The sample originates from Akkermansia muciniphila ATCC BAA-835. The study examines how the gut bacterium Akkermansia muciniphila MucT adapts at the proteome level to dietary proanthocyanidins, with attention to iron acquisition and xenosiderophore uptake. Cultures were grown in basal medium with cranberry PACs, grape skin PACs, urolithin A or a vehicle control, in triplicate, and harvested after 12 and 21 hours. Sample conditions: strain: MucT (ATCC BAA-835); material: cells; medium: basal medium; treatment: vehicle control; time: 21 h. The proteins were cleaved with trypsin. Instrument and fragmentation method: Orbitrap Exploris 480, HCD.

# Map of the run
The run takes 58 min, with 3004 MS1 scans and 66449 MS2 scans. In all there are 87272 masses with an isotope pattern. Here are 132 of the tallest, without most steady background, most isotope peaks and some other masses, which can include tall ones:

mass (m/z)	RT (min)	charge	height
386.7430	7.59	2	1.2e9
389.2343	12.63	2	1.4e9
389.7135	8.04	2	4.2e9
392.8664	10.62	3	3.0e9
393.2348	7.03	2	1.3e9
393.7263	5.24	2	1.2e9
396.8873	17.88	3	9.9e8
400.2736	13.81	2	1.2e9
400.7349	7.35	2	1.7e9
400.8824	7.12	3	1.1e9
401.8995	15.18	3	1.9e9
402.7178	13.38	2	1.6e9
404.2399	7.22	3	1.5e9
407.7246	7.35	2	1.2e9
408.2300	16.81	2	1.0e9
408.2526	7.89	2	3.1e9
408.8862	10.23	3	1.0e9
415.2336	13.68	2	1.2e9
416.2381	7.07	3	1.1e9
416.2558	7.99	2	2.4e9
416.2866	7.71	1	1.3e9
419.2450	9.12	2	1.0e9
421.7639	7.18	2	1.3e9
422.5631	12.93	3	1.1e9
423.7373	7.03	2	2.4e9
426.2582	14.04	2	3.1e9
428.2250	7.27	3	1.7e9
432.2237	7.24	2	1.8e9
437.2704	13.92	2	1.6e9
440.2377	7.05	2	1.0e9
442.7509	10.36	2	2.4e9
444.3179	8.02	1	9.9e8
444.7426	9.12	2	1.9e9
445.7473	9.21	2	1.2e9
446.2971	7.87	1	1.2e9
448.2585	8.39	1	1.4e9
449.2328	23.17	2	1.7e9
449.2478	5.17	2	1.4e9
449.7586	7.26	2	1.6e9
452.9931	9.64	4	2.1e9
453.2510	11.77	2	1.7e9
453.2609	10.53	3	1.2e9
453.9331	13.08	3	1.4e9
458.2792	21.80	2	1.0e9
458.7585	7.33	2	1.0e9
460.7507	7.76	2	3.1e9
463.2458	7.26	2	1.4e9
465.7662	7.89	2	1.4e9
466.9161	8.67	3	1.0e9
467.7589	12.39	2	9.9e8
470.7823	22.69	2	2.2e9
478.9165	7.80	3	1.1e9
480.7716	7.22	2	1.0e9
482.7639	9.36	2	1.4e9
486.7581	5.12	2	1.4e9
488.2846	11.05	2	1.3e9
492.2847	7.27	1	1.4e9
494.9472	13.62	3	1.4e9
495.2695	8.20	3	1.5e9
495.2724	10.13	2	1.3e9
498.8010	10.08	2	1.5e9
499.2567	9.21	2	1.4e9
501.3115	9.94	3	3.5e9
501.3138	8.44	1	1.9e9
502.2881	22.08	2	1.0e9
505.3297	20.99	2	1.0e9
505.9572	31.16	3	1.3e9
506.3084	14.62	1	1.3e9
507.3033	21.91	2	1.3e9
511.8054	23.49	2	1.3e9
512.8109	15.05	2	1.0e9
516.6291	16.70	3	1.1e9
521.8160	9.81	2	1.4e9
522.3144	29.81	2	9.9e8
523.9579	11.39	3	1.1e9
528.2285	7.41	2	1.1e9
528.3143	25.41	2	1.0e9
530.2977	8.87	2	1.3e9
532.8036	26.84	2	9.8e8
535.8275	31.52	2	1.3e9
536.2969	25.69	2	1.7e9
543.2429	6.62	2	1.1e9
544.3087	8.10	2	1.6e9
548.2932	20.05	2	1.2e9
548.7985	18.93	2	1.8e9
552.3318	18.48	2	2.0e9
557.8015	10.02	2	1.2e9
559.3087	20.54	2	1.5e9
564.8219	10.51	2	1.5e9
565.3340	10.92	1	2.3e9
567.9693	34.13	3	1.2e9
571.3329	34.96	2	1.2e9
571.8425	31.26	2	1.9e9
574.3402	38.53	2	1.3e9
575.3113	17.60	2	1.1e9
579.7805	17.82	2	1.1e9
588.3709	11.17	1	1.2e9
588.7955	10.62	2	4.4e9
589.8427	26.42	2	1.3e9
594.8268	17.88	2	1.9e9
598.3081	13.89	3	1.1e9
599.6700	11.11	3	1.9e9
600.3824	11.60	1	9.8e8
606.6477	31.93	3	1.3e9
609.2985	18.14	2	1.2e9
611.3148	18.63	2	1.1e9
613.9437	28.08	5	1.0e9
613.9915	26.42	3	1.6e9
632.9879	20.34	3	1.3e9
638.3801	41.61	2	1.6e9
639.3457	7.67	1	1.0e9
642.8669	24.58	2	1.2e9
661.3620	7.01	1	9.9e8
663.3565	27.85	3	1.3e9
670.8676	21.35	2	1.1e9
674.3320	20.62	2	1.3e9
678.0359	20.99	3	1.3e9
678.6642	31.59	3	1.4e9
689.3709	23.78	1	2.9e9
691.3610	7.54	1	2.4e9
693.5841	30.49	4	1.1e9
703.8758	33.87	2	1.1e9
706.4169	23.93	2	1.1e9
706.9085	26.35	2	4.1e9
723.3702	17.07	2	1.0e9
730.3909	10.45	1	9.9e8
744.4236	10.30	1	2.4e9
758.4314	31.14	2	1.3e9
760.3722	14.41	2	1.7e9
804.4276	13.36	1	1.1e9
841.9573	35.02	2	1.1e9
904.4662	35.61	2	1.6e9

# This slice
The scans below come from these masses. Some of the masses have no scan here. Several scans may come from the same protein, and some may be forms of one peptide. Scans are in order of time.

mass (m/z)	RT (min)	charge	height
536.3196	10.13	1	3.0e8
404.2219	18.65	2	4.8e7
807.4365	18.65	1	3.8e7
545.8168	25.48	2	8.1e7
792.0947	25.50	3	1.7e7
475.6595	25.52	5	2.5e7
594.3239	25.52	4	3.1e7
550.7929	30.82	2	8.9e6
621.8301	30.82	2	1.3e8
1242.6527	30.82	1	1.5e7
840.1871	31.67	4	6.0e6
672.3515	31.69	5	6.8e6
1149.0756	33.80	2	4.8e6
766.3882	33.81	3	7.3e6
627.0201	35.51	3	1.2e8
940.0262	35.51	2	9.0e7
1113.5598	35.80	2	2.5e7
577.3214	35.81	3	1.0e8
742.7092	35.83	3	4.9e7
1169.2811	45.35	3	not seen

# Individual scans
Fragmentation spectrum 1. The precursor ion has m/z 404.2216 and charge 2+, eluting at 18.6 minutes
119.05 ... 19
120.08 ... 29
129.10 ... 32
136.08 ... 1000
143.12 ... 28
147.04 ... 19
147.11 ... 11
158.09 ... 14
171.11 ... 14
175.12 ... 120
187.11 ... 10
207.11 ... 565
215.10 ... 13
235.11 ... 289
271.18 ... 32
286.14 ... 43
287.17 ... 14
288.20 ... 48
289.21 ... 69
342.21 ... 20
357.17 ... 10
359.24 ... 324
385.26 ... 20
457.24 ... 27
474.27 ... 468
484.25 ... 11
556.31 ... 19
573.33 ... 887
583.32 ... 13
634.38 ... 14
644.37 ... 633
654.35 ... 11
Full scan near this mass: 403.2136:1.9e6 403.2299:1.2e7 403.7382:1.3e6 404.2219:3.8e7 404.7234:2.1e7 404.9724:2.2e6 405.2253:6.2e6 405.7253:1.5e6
Shortlist:
1. YAVDALR (0.99)
Protein: Meso-diaminopimelate D-dehydrogenase (Amuc_0581, B2UPE1)
Explained peaks:
ion	m/z
immonium Y	136.08
y5	573.33
y6	644.37
a2	207.11
y4	474.27
y3	359.24
b2	235.11
y1	175.12
y2	288.20
internal-AVD	286.14
y2-NH3	271.18
internal-AV-CO	143.12
y4-NH3	457.24
y3-NH3	342.21
y5-NH3	556.31
y1-NH3	158.09
internal-AV	171.11
y5++	287.17
internal-VD	215.10
internal-VD-CO	187.11

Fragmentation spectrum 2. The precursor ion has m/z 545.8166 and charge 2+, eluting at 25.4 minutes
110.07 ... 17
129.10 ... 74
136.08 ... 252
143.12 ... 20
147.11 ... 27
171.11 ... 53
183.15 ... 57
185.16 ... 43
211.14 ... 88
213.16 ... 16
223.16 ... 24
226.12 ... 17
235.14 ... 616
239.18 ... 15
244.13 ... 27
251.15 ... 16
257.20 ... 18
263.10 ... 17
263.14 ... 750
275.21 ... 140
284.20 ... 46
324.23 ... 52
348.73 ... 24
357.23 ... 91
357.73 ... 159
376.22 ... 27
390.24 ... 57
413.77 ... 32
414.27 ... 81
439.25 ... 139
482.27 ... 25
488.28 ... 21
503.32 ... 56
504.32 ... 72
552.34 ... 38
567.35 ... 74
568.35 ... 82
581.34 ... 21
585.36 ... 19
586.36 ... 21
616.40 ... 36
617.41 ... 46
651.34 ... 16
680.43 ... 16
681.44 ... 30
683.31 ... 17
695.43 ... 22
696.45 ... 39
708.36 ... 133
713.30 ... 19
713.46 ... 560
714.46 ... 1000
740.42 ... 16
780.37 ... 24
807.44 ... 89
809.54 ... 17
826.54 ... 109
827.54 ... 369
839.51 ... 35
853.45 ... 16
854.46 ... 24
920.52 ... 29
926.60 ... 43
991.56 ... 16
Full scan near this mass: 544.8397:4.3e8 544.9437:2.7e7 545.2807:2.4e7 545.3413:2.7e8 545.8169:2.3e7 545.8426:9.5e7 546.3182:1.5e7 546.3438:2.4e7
Shortlist:
1. VAIVGYGNIGK (0.90)
Protein: Meso-diaminopimelate D-dehydrogenase (Amuc_0581, B2UPE1)
Explained peaks:
ion	m/z
immonium Y	136.08
y7	708.36
y8	807.44
y1-H2O	129.10
b2	171.11
b3	284.20
y9	920.52
y1	147.11
y5	488.28
a2	143.12
y6	651.34
y10	991.56
Probable co-eluting peptide: YVIPIIDKK [z=2] - b2 263.14, y2 275.21, b3 376.22, y3 390.24, y4 503.32, b5 586.36, y5 616.40, y6 713.46, y7 826.54

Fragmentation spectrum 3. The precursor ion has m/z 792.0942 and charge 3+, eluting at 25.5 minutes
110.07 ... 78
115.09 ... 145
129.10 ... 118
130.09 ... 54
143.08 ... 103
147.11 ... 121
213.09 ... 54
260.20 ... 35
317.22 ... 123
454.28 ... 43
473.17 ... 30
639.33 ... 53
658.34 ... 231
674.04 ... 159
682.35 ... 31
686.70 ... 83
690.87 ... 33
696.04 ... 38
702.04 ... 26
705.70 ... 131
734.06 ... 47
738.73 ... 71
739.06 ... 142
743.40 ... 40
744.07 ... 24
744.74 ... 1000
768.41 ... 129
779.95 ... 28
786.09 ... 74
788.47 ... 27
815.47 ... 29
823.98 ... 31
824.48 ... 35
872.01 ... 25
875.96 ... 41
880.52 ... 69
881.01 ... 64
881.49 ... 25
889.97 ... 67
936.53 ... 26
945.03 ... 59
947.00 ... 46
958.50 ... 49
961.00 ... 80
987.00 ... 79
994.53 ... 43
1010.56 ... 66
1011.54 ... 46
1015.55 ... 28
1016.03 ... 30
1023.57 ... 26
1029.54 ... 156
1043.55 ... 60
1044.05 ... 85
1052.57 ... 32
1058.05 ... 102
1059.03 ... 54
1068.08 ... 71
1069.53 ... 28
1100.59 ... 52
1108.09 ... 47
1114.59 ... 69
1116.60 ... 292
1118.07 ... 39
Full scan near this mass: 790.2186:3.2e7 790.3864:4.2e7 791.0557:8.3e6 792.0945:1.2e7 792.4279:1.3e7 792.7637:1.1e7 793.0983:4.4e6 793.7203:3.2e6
Shortlist:
1. AAPDMELAGIVRRPGSEAVHGIK (0.99)
Protein: Meso-diaminopimelate D-dehydrogenase (Amuc_0581, B2UPE1)
Explained peaks:
ion	m/z
y21+++	744.74
y21++	1116.60
b20++	1029.54
a2	115.09
y22+++	768.41
y3	317.22
y1	147.11
y1-H2O	129.10
b2	143.08
b21++	1058.05
b19++	961.00
immonium H	110.07
precursor-H2O+++	786.09
y20++	1068.08
b22++	1114.59
y17++	880.52
y19++	1010.56
y18++	945.03
y1-NH3	130.09
y21-NH3++	1108.09
y4	454.28
y10	994.53
b17++	875.96
y16++ isotope	824.48
y2	260.20
b13++	690.87
y16++	823.98
internal-PDME	473.17
y16-NH3++	815.47
y15-NH3++	779.95
y15++	788.47
y18-NH3++	936.53
y17-NH3++	872.01

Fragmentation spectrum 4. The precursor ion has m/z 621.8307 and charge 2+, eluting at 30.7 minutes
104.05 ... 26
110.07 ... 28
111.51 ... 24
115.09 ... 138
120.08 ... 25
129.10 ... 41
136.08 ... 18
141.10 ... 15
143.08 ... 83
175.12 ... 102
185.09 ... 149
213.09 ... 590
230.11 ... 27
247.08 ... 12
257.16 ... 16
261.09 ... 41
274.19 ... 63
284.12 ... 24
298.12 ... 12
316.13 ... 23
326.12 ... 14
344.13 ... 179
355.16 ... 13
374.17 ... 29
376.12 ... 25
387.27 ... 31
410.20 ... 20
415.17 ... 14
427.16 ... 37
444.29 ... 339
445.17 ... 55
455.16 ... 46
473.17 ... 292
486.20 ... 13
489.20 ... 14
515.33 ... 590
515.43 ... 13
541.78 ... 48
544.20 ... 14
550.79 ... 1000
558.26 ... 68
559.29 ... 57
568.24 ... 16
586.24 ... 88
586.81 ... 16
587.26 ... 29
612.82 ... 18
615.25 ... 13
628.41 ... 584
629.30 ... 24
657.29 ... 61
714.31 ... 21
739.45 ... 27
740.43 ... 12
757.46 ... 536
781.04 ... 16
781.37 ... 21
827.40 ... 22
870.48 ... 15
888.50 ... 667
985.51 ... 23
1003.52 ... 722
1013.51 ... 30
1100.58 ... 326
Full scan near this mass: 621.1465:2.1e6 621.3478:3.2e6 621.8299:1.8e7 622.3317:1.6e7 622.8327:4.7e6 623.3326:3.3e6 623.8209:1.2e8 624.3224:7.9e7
Shortlist:
1. AAPDMELAGIVR (0.99)
Protein: Meso-diaminopimelate D-dehydrogenase (Amuc_0581, B2UPE1)
Explained peaks:
ion	m/z
y10++	550.79
y9	1003.52
y8	888.50
internal-PD	213.09
y5	515.33
y6	628.41
y7	757.46
y4	444.29
y10	1100.58
internal-PDME	473.17
internal-PDM	344.13
internal-PD-CO	185.09
a2	115.09
y1	175.12
b2	143.08
y2	274.19
internal-PDMELA	657.29
y10-H2O++	541.78
internal-ME	261.09
y3	387.27
internal-MEL	374.17
y7-H2O	739.45
immonium M	104.05
internal-DME	376.12
internal-APD	284.12
y9-H2O	985.51
y2-NH3	257.16
y8-H2O	870.48
internal-DMEL	489.20
internal-APDM	415.17
b6	615.25
b5	486.20
b4	355.16
y7-NH3	740.43
internal-DM	247.08

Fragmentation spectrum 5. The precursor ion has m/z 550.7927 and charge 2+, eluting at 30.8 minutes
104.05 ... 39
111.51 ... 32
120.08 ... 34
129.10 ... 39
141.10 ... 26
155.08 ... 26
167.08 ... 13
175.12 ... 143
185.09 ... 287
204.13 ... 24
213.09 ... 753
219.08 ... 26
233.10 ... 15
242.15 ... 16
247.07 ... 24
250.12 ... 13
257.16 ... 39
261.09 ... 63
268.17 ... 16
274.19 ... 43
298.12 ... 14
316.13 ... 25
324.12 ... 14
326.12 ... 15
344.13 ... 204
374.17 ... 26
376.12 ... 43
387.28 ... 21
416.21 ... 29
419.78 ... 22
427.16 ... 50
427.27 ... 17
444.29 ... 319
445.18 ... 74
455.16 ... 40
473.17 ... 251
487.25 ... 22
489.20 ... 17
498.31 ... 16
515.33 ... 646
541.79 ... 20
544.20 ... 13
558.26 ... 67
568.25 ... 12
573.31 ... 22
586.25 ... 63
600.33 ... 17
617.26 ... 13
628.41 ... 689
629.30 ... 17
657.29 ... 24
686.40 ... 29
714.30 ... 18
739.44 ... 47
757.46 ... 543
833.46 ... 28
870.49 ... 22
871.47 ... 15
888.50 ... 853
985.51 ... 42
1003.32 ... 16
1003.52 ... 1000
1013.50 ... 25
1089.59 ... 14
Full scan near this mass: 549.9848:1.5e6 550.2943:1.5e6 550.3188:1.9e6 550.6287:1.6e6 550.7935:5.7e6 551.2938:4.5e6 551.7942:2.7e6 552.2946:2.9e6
Relative to scan 4, this peptide measures about 142.08 Da lighter. The two peak together, so the shorter may have broken off the longer in the ion source. Recurring here: that scan's y1, y2, y4, y5, y6, y7, y8 and y9. Shifted by that mass: that scan's b4 to 213.09 (b2 here), b5 to 344.13 (b3 here), b6 to 473.17 (b4 here).
Shortlist:
1. PDMELAGIVR (0.99)
Protein: Meso-diaminopimelate D-dehydrogenase (Amuc_0581, B2UPE1)
Explained peaks:
ion	m/z
y9	1003.52
y8	888.50
b2	213.09
y6	628.41
y5	515.33
y7	757.46
y4	444.29
a2	185.09
b4	473.17
b3	344.13
y1	175.12
a4	445.18
a5	558.26
internal-ME	261.09
b5	586.25
y7-H2O	739.44
internal-DME	376.12
y2	274.19
y9-H2O	985.51
b4-H2O	455.16
y2-NH3	257.16
immonium M	104.05
internal-MEL	374.17
internal-DM-CO	219.08
a3	316.13
internal-DM	247.07
b6	657.29
y8-H2O	870.49
precursor-H2O++	541.79
a6	629.30
y4-NH3	427.27
internal-DMEL	489.20
y5-NH3	498.31
internal-LAG	242.15
y8-NH3	871.47
internal-ME-CO	233.10
b3-H2O	326.12
b5-H2O	568.25

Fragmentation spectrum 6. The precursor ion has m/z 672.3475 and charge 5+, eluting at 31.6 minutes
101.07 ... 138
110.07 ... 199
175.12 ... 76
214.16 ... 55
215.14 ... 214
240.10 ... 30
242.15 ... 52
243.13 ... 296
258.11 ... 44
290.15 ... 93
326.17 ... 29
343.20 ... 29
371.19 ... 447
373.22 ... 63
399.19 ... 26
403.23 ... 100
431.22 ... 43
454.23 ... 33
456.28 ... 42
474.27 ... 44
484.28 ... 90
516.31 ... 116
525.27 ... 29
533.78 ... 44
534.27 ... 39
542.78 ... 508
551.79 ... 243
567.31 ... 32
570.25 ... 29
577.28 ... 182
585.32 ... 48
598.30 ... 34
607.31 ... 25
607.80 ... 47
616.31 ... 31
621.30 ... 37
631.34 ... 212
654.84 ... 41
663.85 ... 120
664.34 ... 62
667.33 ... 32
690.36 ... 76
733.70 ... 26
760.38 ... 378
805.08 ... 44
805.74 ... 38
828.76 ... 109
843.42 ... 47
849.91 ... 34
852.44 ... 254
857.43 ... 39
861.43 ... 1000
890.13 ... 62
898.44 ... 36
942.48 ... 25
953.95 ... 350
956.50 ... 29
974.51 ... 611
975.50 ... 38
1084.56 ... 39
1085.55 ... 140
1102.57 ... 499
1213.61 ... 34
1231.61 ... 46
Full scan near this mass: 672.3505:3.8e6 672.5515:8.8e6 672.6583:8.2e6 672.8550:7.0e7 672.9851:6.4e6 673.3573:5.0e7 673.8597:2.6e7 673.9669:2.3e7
Shortlist:
1. RPGSEAVHGIKTVSDVEELGHVDAALLCTPTR (0.90)
Protein: Meso-diaminopimelate D-dehydrogenase (Amuc_0581, B2UPE1)
Explained peaks:
ion	m/z
b25+++	852.44
immonium H	110.07
y5	577.28
b24+++	828.76
y1	175.12
y6	690.36
y3	373.22
b26+++	890.13
b23+++	805.08
y4	474.27
b6	598.30
b21+++	733.70
Probable co-eluting peptide: LEQLTEDLLDR [z=2] - b2 243.13, y2 290.15, b3 371.19, y3 403.23, b4 484.28, y4 516.31, b5 585.32, y5 631.34, y6 760.38, y7 861.43, b8 942.48, y8 974.51, y9 1102.57, y10 1231.61

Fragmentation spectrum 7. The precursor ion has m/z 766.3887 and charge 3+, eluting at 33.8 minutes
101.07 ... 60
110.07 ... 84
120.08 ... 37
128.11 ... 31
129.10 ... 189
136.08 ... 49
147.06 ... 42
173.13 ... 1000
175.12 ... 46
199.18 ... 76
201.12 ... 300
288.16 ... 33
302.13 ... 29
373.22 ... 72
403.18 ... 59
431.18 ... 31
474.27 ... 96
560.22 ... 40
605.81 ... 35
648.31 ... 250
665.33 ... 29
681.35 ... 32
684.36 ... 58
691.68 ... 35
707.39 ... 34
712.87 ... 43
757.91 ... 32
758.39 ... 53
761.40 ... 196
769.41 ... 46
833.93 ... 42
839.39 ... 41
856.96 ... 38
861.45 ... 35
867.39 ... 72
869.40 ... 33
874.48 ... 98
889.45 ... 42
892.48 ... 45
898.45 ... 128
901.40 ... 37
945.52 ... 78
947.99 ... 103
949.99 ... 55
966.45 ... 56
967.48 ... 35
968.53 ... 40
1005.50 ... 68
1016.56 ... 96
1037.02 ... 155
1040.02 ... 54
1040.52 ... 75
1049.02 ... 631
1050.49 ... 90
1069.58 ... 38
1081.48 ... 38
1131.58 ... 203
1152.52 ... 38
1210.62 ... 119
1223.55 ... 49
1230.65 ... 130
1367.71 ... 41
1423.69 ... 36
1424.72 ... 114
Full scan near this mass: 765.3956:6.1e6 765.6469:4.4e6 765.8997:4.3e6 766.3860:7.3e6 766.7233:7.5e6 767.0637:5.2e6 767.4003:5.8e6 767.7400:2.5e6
Compared with scan 6, the neutral mass is about 1060.56 Da lighter. The peaks in common include that scan's y1, y3 and y4.
Shortlist:
1. TVSDVEELGHVDAALLC(pam)TPTR (0.90)
Protein: Meso-diaminopimelate D-dehydrogenase (Amuc_0581, B2UPE1)
Explained peaks:
ion	m/z
a2	173.13
y19++	1049.02
b2	201.12
y5	648.31
y10	1131.58
y6	761.40
y11	1230.65
y16++	898.45
y13	1424.72
y17++	947.99
y7	874.48
y4	474.27
y9	1016.56
immonium H	110.07
y8	945.52
y19-H2O++ isotope	1040.52
y3	373.22
y18++	1005.50
b4	403.18
y12++	684.36
y19-H2O++	1040.02
y14++	769.41
y1	175.12
y13++	712.87
y16-H2O++	889.45
y15++	833.93
y12	1367.71
b3	288.16
internal-SDVE	431.18
internal-VSD	302.13

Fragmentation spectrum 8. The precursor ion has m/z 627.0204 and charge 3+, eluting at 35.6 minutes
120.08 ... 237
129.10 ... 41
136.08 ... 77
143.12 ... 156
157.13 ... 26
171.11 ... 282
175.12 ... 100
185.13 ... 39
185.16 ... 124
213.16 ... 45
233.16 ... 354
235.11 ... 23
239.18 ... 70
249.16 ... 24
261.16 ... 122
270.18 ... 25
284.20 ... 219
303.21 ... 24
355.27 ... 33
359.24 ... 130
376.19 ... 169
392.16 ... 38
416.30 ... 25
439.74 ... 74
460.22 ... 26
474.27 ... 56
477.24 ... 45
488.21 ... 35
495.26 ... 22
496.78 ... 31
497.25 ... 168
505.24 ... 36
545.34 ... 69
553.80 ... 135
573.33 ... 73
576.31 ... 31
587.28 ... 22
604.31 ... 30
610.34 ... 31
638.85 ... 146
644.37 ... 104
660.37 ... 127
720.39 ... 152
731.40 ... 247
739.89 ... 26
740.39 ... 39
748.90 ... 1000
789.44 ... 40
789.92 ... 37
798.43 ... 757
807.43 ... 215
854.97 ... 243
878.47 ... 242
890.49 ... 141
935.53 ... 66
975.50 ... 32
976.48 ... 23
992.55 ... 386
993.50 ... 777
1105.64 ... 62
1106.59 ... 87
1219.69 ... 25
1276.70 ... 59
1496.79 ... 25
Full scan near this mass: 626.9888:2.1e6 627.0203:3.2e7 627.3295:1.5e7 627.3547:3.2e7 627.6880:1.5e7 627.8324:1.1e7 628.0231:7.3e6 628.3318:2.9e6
Against scan 2, this peptide measures about 788.42 Da heavier. Shared peaks include scan 2's b2 and b3. Shifted by that mass: scan 2's y1 to 935.53 (y8 here), y5 to 1276.70 (y12 here), y7 to 1496.79 (y14 here).
Shortlist:
1. VAIVGYGNIGKYAVDALR (0.99)
Protein: Meso-diaminopimelate D-dehydrogenase (Amuc_0581, B2UPE1)
Explained peaks:
ion	m/z
y14++	748.90
y15++	798.43
y9	992.55
b2	171.11
y16++	854.97
b3	284.20
y7	807.43
a2	143.12
y13++	720.39
y12++	638.85
y17++	890.49
y3	359.24
b7	660.37
internal-IV-CO	185.16
y6	644.37
y1	175.12
immonium Y	136.08
y5	573.33
y8	935.53
y10	1105.64
y12	1276.70
y4	474.27
internal-IV	213.16
y14-NH3++	740.39
internal-AI	185.13
internal-GYGN	392.16
y15-NH3++	789.92
y11++	610.34
y9++	496.78
internal-AI-CO	157.13
y14-H2O++	739.89
internal-IVG	270.18
y11	1219.69
y14	1496.79
internal-YA	235.11

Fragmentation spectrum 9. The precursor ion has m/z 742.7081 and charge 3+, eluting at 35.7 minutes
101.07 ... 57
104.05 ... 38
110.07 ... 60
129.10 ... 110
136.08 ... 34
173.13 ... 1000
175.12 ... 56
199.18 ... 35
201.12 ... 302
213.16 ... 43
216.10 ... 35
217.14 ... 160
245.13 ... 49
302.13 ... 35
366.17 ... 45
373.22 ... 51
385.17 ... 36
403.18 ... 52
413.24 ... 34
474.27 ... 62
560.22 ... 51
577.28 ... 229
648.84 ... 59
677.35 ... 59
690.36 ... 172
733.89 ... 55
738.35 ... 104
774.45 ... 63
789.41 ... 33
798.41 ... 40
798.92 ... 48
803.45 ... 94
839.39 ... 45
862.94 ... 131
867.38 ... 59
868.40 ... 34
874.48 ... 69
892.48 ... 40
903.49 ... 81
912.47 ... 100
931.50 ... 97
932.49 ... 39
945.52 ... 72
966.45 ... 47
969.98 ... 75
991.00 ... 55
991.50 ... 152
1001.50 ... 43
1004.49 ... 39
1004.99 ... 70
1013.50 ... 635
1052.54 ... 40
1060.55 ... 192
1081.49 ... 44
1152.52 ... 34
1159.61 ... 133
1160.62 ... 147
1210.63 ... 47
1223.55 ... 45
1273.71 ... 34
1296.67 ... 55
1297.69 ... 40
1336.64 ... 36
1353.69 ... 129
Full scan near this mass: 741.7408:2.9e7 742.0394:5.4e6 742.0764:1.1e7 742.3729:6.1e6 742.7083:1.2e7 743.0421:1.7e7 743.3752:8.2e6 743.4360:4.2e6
Relative to scan 7, the neutral mass is about 71.04 Da lighter. Shared peaks include scan 7's b2, b4, y1, y3 and y4. Shifted by that mass: scan 7's y5 to 577.28, y6 to 690.36, y7 to 803.45, y8 to 874.48, y9 to 945.52.
Shortlist:
1. TVSDVEELGHVDAALLCTPTR (0.99)
Protein: Meso-diaminopimelate D-dehydrogenase (Amuc_0581, B2UPE1)
Explained peaks:
ion	m/z
a2	173.13
y19++	1013.50
b2	201.12
y5	577.28
y10	1060.55
y6	690.36
y11	1159.61
y16++	862.94
y13	1353.69
y17++	912.47
y7	803.45
y18++	969.98
y9	945.52
y19-NH3++	1004.99
y8	874.48
y4	474.27
immonium H	110.07
y12++	648.84
y13++	677.35
y1	175.12
y14++	733.89
y12	1296.67
b4	403.18
y3	373.22
y15++ isotope	798.92
y15++	798.41
y19-H2O++	1004.49
b4-H2O	385.17
internal-VSD	302.13
y15-H2O++	789.41
Probable co-eluting peptide: VLLGSLEGAAITSVR [z=2] - b2 213.16, y8 774.45, y9 903.49, y12 1160.62, y13 1273.71

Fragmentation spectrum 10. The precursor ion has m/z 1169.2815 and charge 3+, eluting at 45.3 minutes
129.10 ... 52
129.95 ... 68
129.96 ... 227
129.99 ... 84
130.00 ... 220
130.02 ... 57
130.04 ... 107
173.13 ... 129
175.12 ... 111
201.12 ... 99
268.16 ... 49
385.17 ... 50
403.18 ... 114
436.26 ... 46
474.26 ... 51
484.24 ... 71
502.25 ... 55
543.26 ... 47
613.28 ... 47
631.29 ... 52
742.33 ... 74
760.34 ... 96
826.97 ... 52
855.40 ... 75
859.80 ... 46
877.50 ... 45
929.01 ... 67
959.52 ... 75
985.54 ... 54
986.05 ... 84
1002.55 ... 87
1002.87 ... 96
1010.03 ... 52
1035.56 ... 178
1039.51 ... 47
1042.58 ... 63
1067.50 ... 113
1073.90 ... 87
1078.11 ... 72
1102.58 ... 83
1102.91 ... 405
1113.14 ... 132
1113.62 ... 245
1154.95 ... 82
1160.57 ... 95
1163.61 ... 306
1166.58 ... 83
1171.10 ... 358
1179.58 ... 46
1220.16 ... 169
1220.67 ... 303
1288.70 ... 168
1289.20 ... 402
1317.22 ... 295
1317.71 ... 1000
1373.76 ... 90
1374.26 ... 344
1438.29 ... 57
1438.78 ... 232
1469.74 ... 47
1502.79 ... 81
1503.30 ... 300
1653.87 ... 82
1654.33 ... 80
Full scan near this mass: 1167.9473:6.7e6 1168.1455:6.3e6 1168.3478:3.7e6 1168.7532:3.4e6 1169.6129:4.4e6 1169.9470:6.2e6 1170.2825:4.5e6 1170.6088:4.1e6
Compared with scan 9, this peptide measures about 1279.72 Da heavier. Recurring here: that scan's b2, b4 and y1. Moved by the same mass, divided by the ion's charge: that scan's y12++ to 1288.70 (y24++ here), y13++ to 1317.22 (y25++ here), y14++ to 1373.76 (y26++ here), y15++ to 1438.29 (y27++ here), y16++ to 1502.79 (y28++ here).
Shortlist:
1. TVSDVEELGHVDAALLCTPTRSVEETALPLLAR (0.90)
Protein: Meso-diaminopimelate D-dehydrogenase (Amuc_0581, B2UPE1)
Explained peaks:
ion	m/z
y24++ isotope	1289.20
precursor-NH3+++	1163.61
y23++ isotope	1220.67
y25++	1317.22
y23++	1220.16
y24++	1288.70
y21++	1113.14
a2	173.13
b4	403.18
b10	1067.50
y1	175.12
b2	201.12
b7	760.34
y26++	1373.76
y18++ isotope	986.05
b11	1166.58
y31+++	1102.58
y28++	1502.79
b8-H2O	855.40
b7-H2O	742.33
b5-H2O	484.24
y17++	929.01
y27++	1438.29
b5	502.25
y18++	985.54
y15++	826.97
b6	631.29
a5	474.26
b4-H2O	385.17
a10	1039.51
b6-H2O	613.28
y16++	877.50

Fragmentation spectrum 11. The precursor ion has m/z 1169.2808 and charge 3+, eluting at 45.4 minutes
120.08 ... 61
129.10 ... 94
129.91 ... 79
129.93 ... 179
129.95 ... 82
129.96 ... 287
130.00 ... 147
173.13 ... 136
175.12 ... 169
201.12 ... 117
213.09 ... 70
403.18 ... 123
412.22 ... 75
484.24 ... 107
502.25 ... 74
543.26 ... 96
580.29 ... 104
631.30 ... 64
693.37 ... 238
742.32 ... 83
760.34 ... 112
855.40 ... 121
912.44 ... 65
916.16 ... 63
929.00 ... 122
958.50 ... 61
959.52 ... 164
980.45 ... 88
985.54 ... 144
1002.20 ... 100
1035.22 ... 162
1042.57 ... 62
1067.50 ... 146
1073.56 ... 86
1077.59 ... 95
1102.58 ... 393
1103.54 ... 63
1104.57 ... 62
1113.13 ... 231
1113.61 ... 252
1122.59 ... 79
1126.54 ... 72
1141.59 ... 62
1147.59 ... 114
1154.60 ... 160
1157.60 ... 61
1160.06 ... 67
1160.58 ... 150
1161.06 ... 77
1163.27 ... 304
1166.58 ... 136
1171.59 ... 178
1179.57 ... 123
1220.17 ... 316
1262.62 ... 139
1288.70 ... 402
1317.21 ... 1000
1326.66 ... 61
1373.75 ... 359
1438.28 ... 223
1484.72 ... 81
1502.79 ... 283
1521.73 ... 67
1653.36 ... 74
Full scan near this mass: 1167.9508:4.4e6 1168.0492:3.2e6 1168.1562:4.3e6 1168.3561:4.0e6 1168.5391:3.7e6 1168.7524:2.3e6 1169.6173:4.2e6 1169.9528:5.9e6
Same precursor as scan 10 and at about the same time. Recurring here: that scan's y21++, y23++, y24++, y25++, y26++, y27++, y28++ and y31+++.
Shortlist:
1. TVSDVEELGHVDAALLCTPTRSVEETALPLLAR (0.99)
Protein: Meso-diaminopimelate D-dehydrogenase (Amuc_0581, B2UPE1)
Explained peaks:
ion	m/z
y25++	1317.21
y24++	1288.70
y31+++	1102.58
y26++	1373.75
y23++	1220.17
precursor-H2O+++	1163.27
y28++	1502.79
y21++	1113.13
y27++	1438.28
y1	175.12
b10	1067.50
y18++	985.54
a2	173.13
b11	1166.58
b4	403.18
y17++	929.00
b8-H2O	855.40
b2	201.12
b7	760.34
b5-H2O	484.24
y20++	1077.59
b7-H2O	742.32
b5	502.25
y31++	1653.36
b9-H2O	912.44
b6	631.30
b21++	1104.57
b25++	1326.66

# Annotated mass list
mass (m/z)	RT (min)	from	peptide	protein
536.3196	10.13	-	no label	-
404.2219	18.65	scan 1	YAVDALR	Meso-diaminopimelate D-dehydrogenase (B2UPE1)
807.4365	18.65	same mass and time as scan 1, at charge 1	YAVDALR	Meso-diaminopimelate D-dehydrogenase (B2UPE1)
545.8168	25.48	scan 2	VAIVGYGNIGK	Meso-diaminopimelate D-dehydrogenase (B2UPE1)
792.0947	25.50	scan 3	AAPDMELAGIVRRPGSEAVHGIK	Meso-diaminopimelate D-dehydrogenase (B2UPE1)
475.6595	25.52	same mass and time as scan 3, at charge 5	AAPDMELAGIVRRPGSEAVHGIK	Meso-diaminopimelate D-dehydrogenase (B2UPE1)
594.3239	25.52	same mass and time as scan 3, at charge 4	AAPDMELAGIVRRPGSEAVHGIK	Meso-diaminopimelate D-dehydrogenase (B2UPE1)
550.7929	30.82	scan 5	PDMELAGIVR	Meso-diaminopimelate D-dehydrogenase (B2UPE1)
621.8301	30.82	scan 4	AAPDMELAGIVR	Meso-diaminopimelate D-dehydrogenase (B2UPE1)
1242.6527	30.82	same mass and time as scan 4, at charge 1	AAPDMELAGIVR	Meso-diaminopimelate D-dehydrogenase (B2UPE1)
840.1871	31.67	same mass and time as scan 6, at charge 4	RPGSEAVHGIKTVSDVEELGHVDAALLCTPTR	Meso-diaminopimelate D-dehydrogenase (B2UPE1)
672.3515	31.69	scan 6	RPGSEAVHGIKTVSDVEELGHVDAALLCTPTR	Meso-diaminopimelate D-dehydrogenase (B2UPE1)
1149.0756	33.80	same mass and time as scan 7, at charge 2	TVSDVEELGHVDAALLC(pam)TPTR	Meso-diaminopimelate D-dehydrogenase (B2UPE1)
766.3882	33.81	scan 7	TVSDVEELGHVDAALLC(pam)TPTR	Meso-diaminopimelate D-dehydrogenase (B2UPE1)
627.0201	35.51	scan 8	VAIVGYGNIGKYAVDALR	Meso-diaminopimelate D-dehydrogenase (B2UPE1)
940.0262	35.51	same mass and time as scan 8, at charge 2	VAIVGYGNIGKYAVDALR	Meso-diaminopimelate D-dehydrogenase (B2UPE1)
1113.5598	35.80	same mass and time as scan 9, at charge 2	TVSDVEELGHVDAALLCTPTR	Meso-diaminopimelate D-dehydrogenase (B2UPE1)
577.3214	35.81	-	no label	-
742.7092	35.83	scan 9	TVSDVEELGHVDAALLCTPTR	Meso-diaminopimelate D-dehydrogenase (B2UPE1)
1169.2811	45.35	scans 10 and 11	TVSDVEELGHVDAALLCTPTRSVEETALPLLAR	Meso-diaminopimelate D-dehydrogenase (B2UPE1)

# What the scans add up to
- Scans 1, 2, 3, 4, 5, 6, 7, 8, 9, 10 and 11: 9 peptides of Meso-diaminopimelate D-dehydrogenase (Amuc_0581, B2UPE1). These scans cover residues 4-77 of its 293 residues.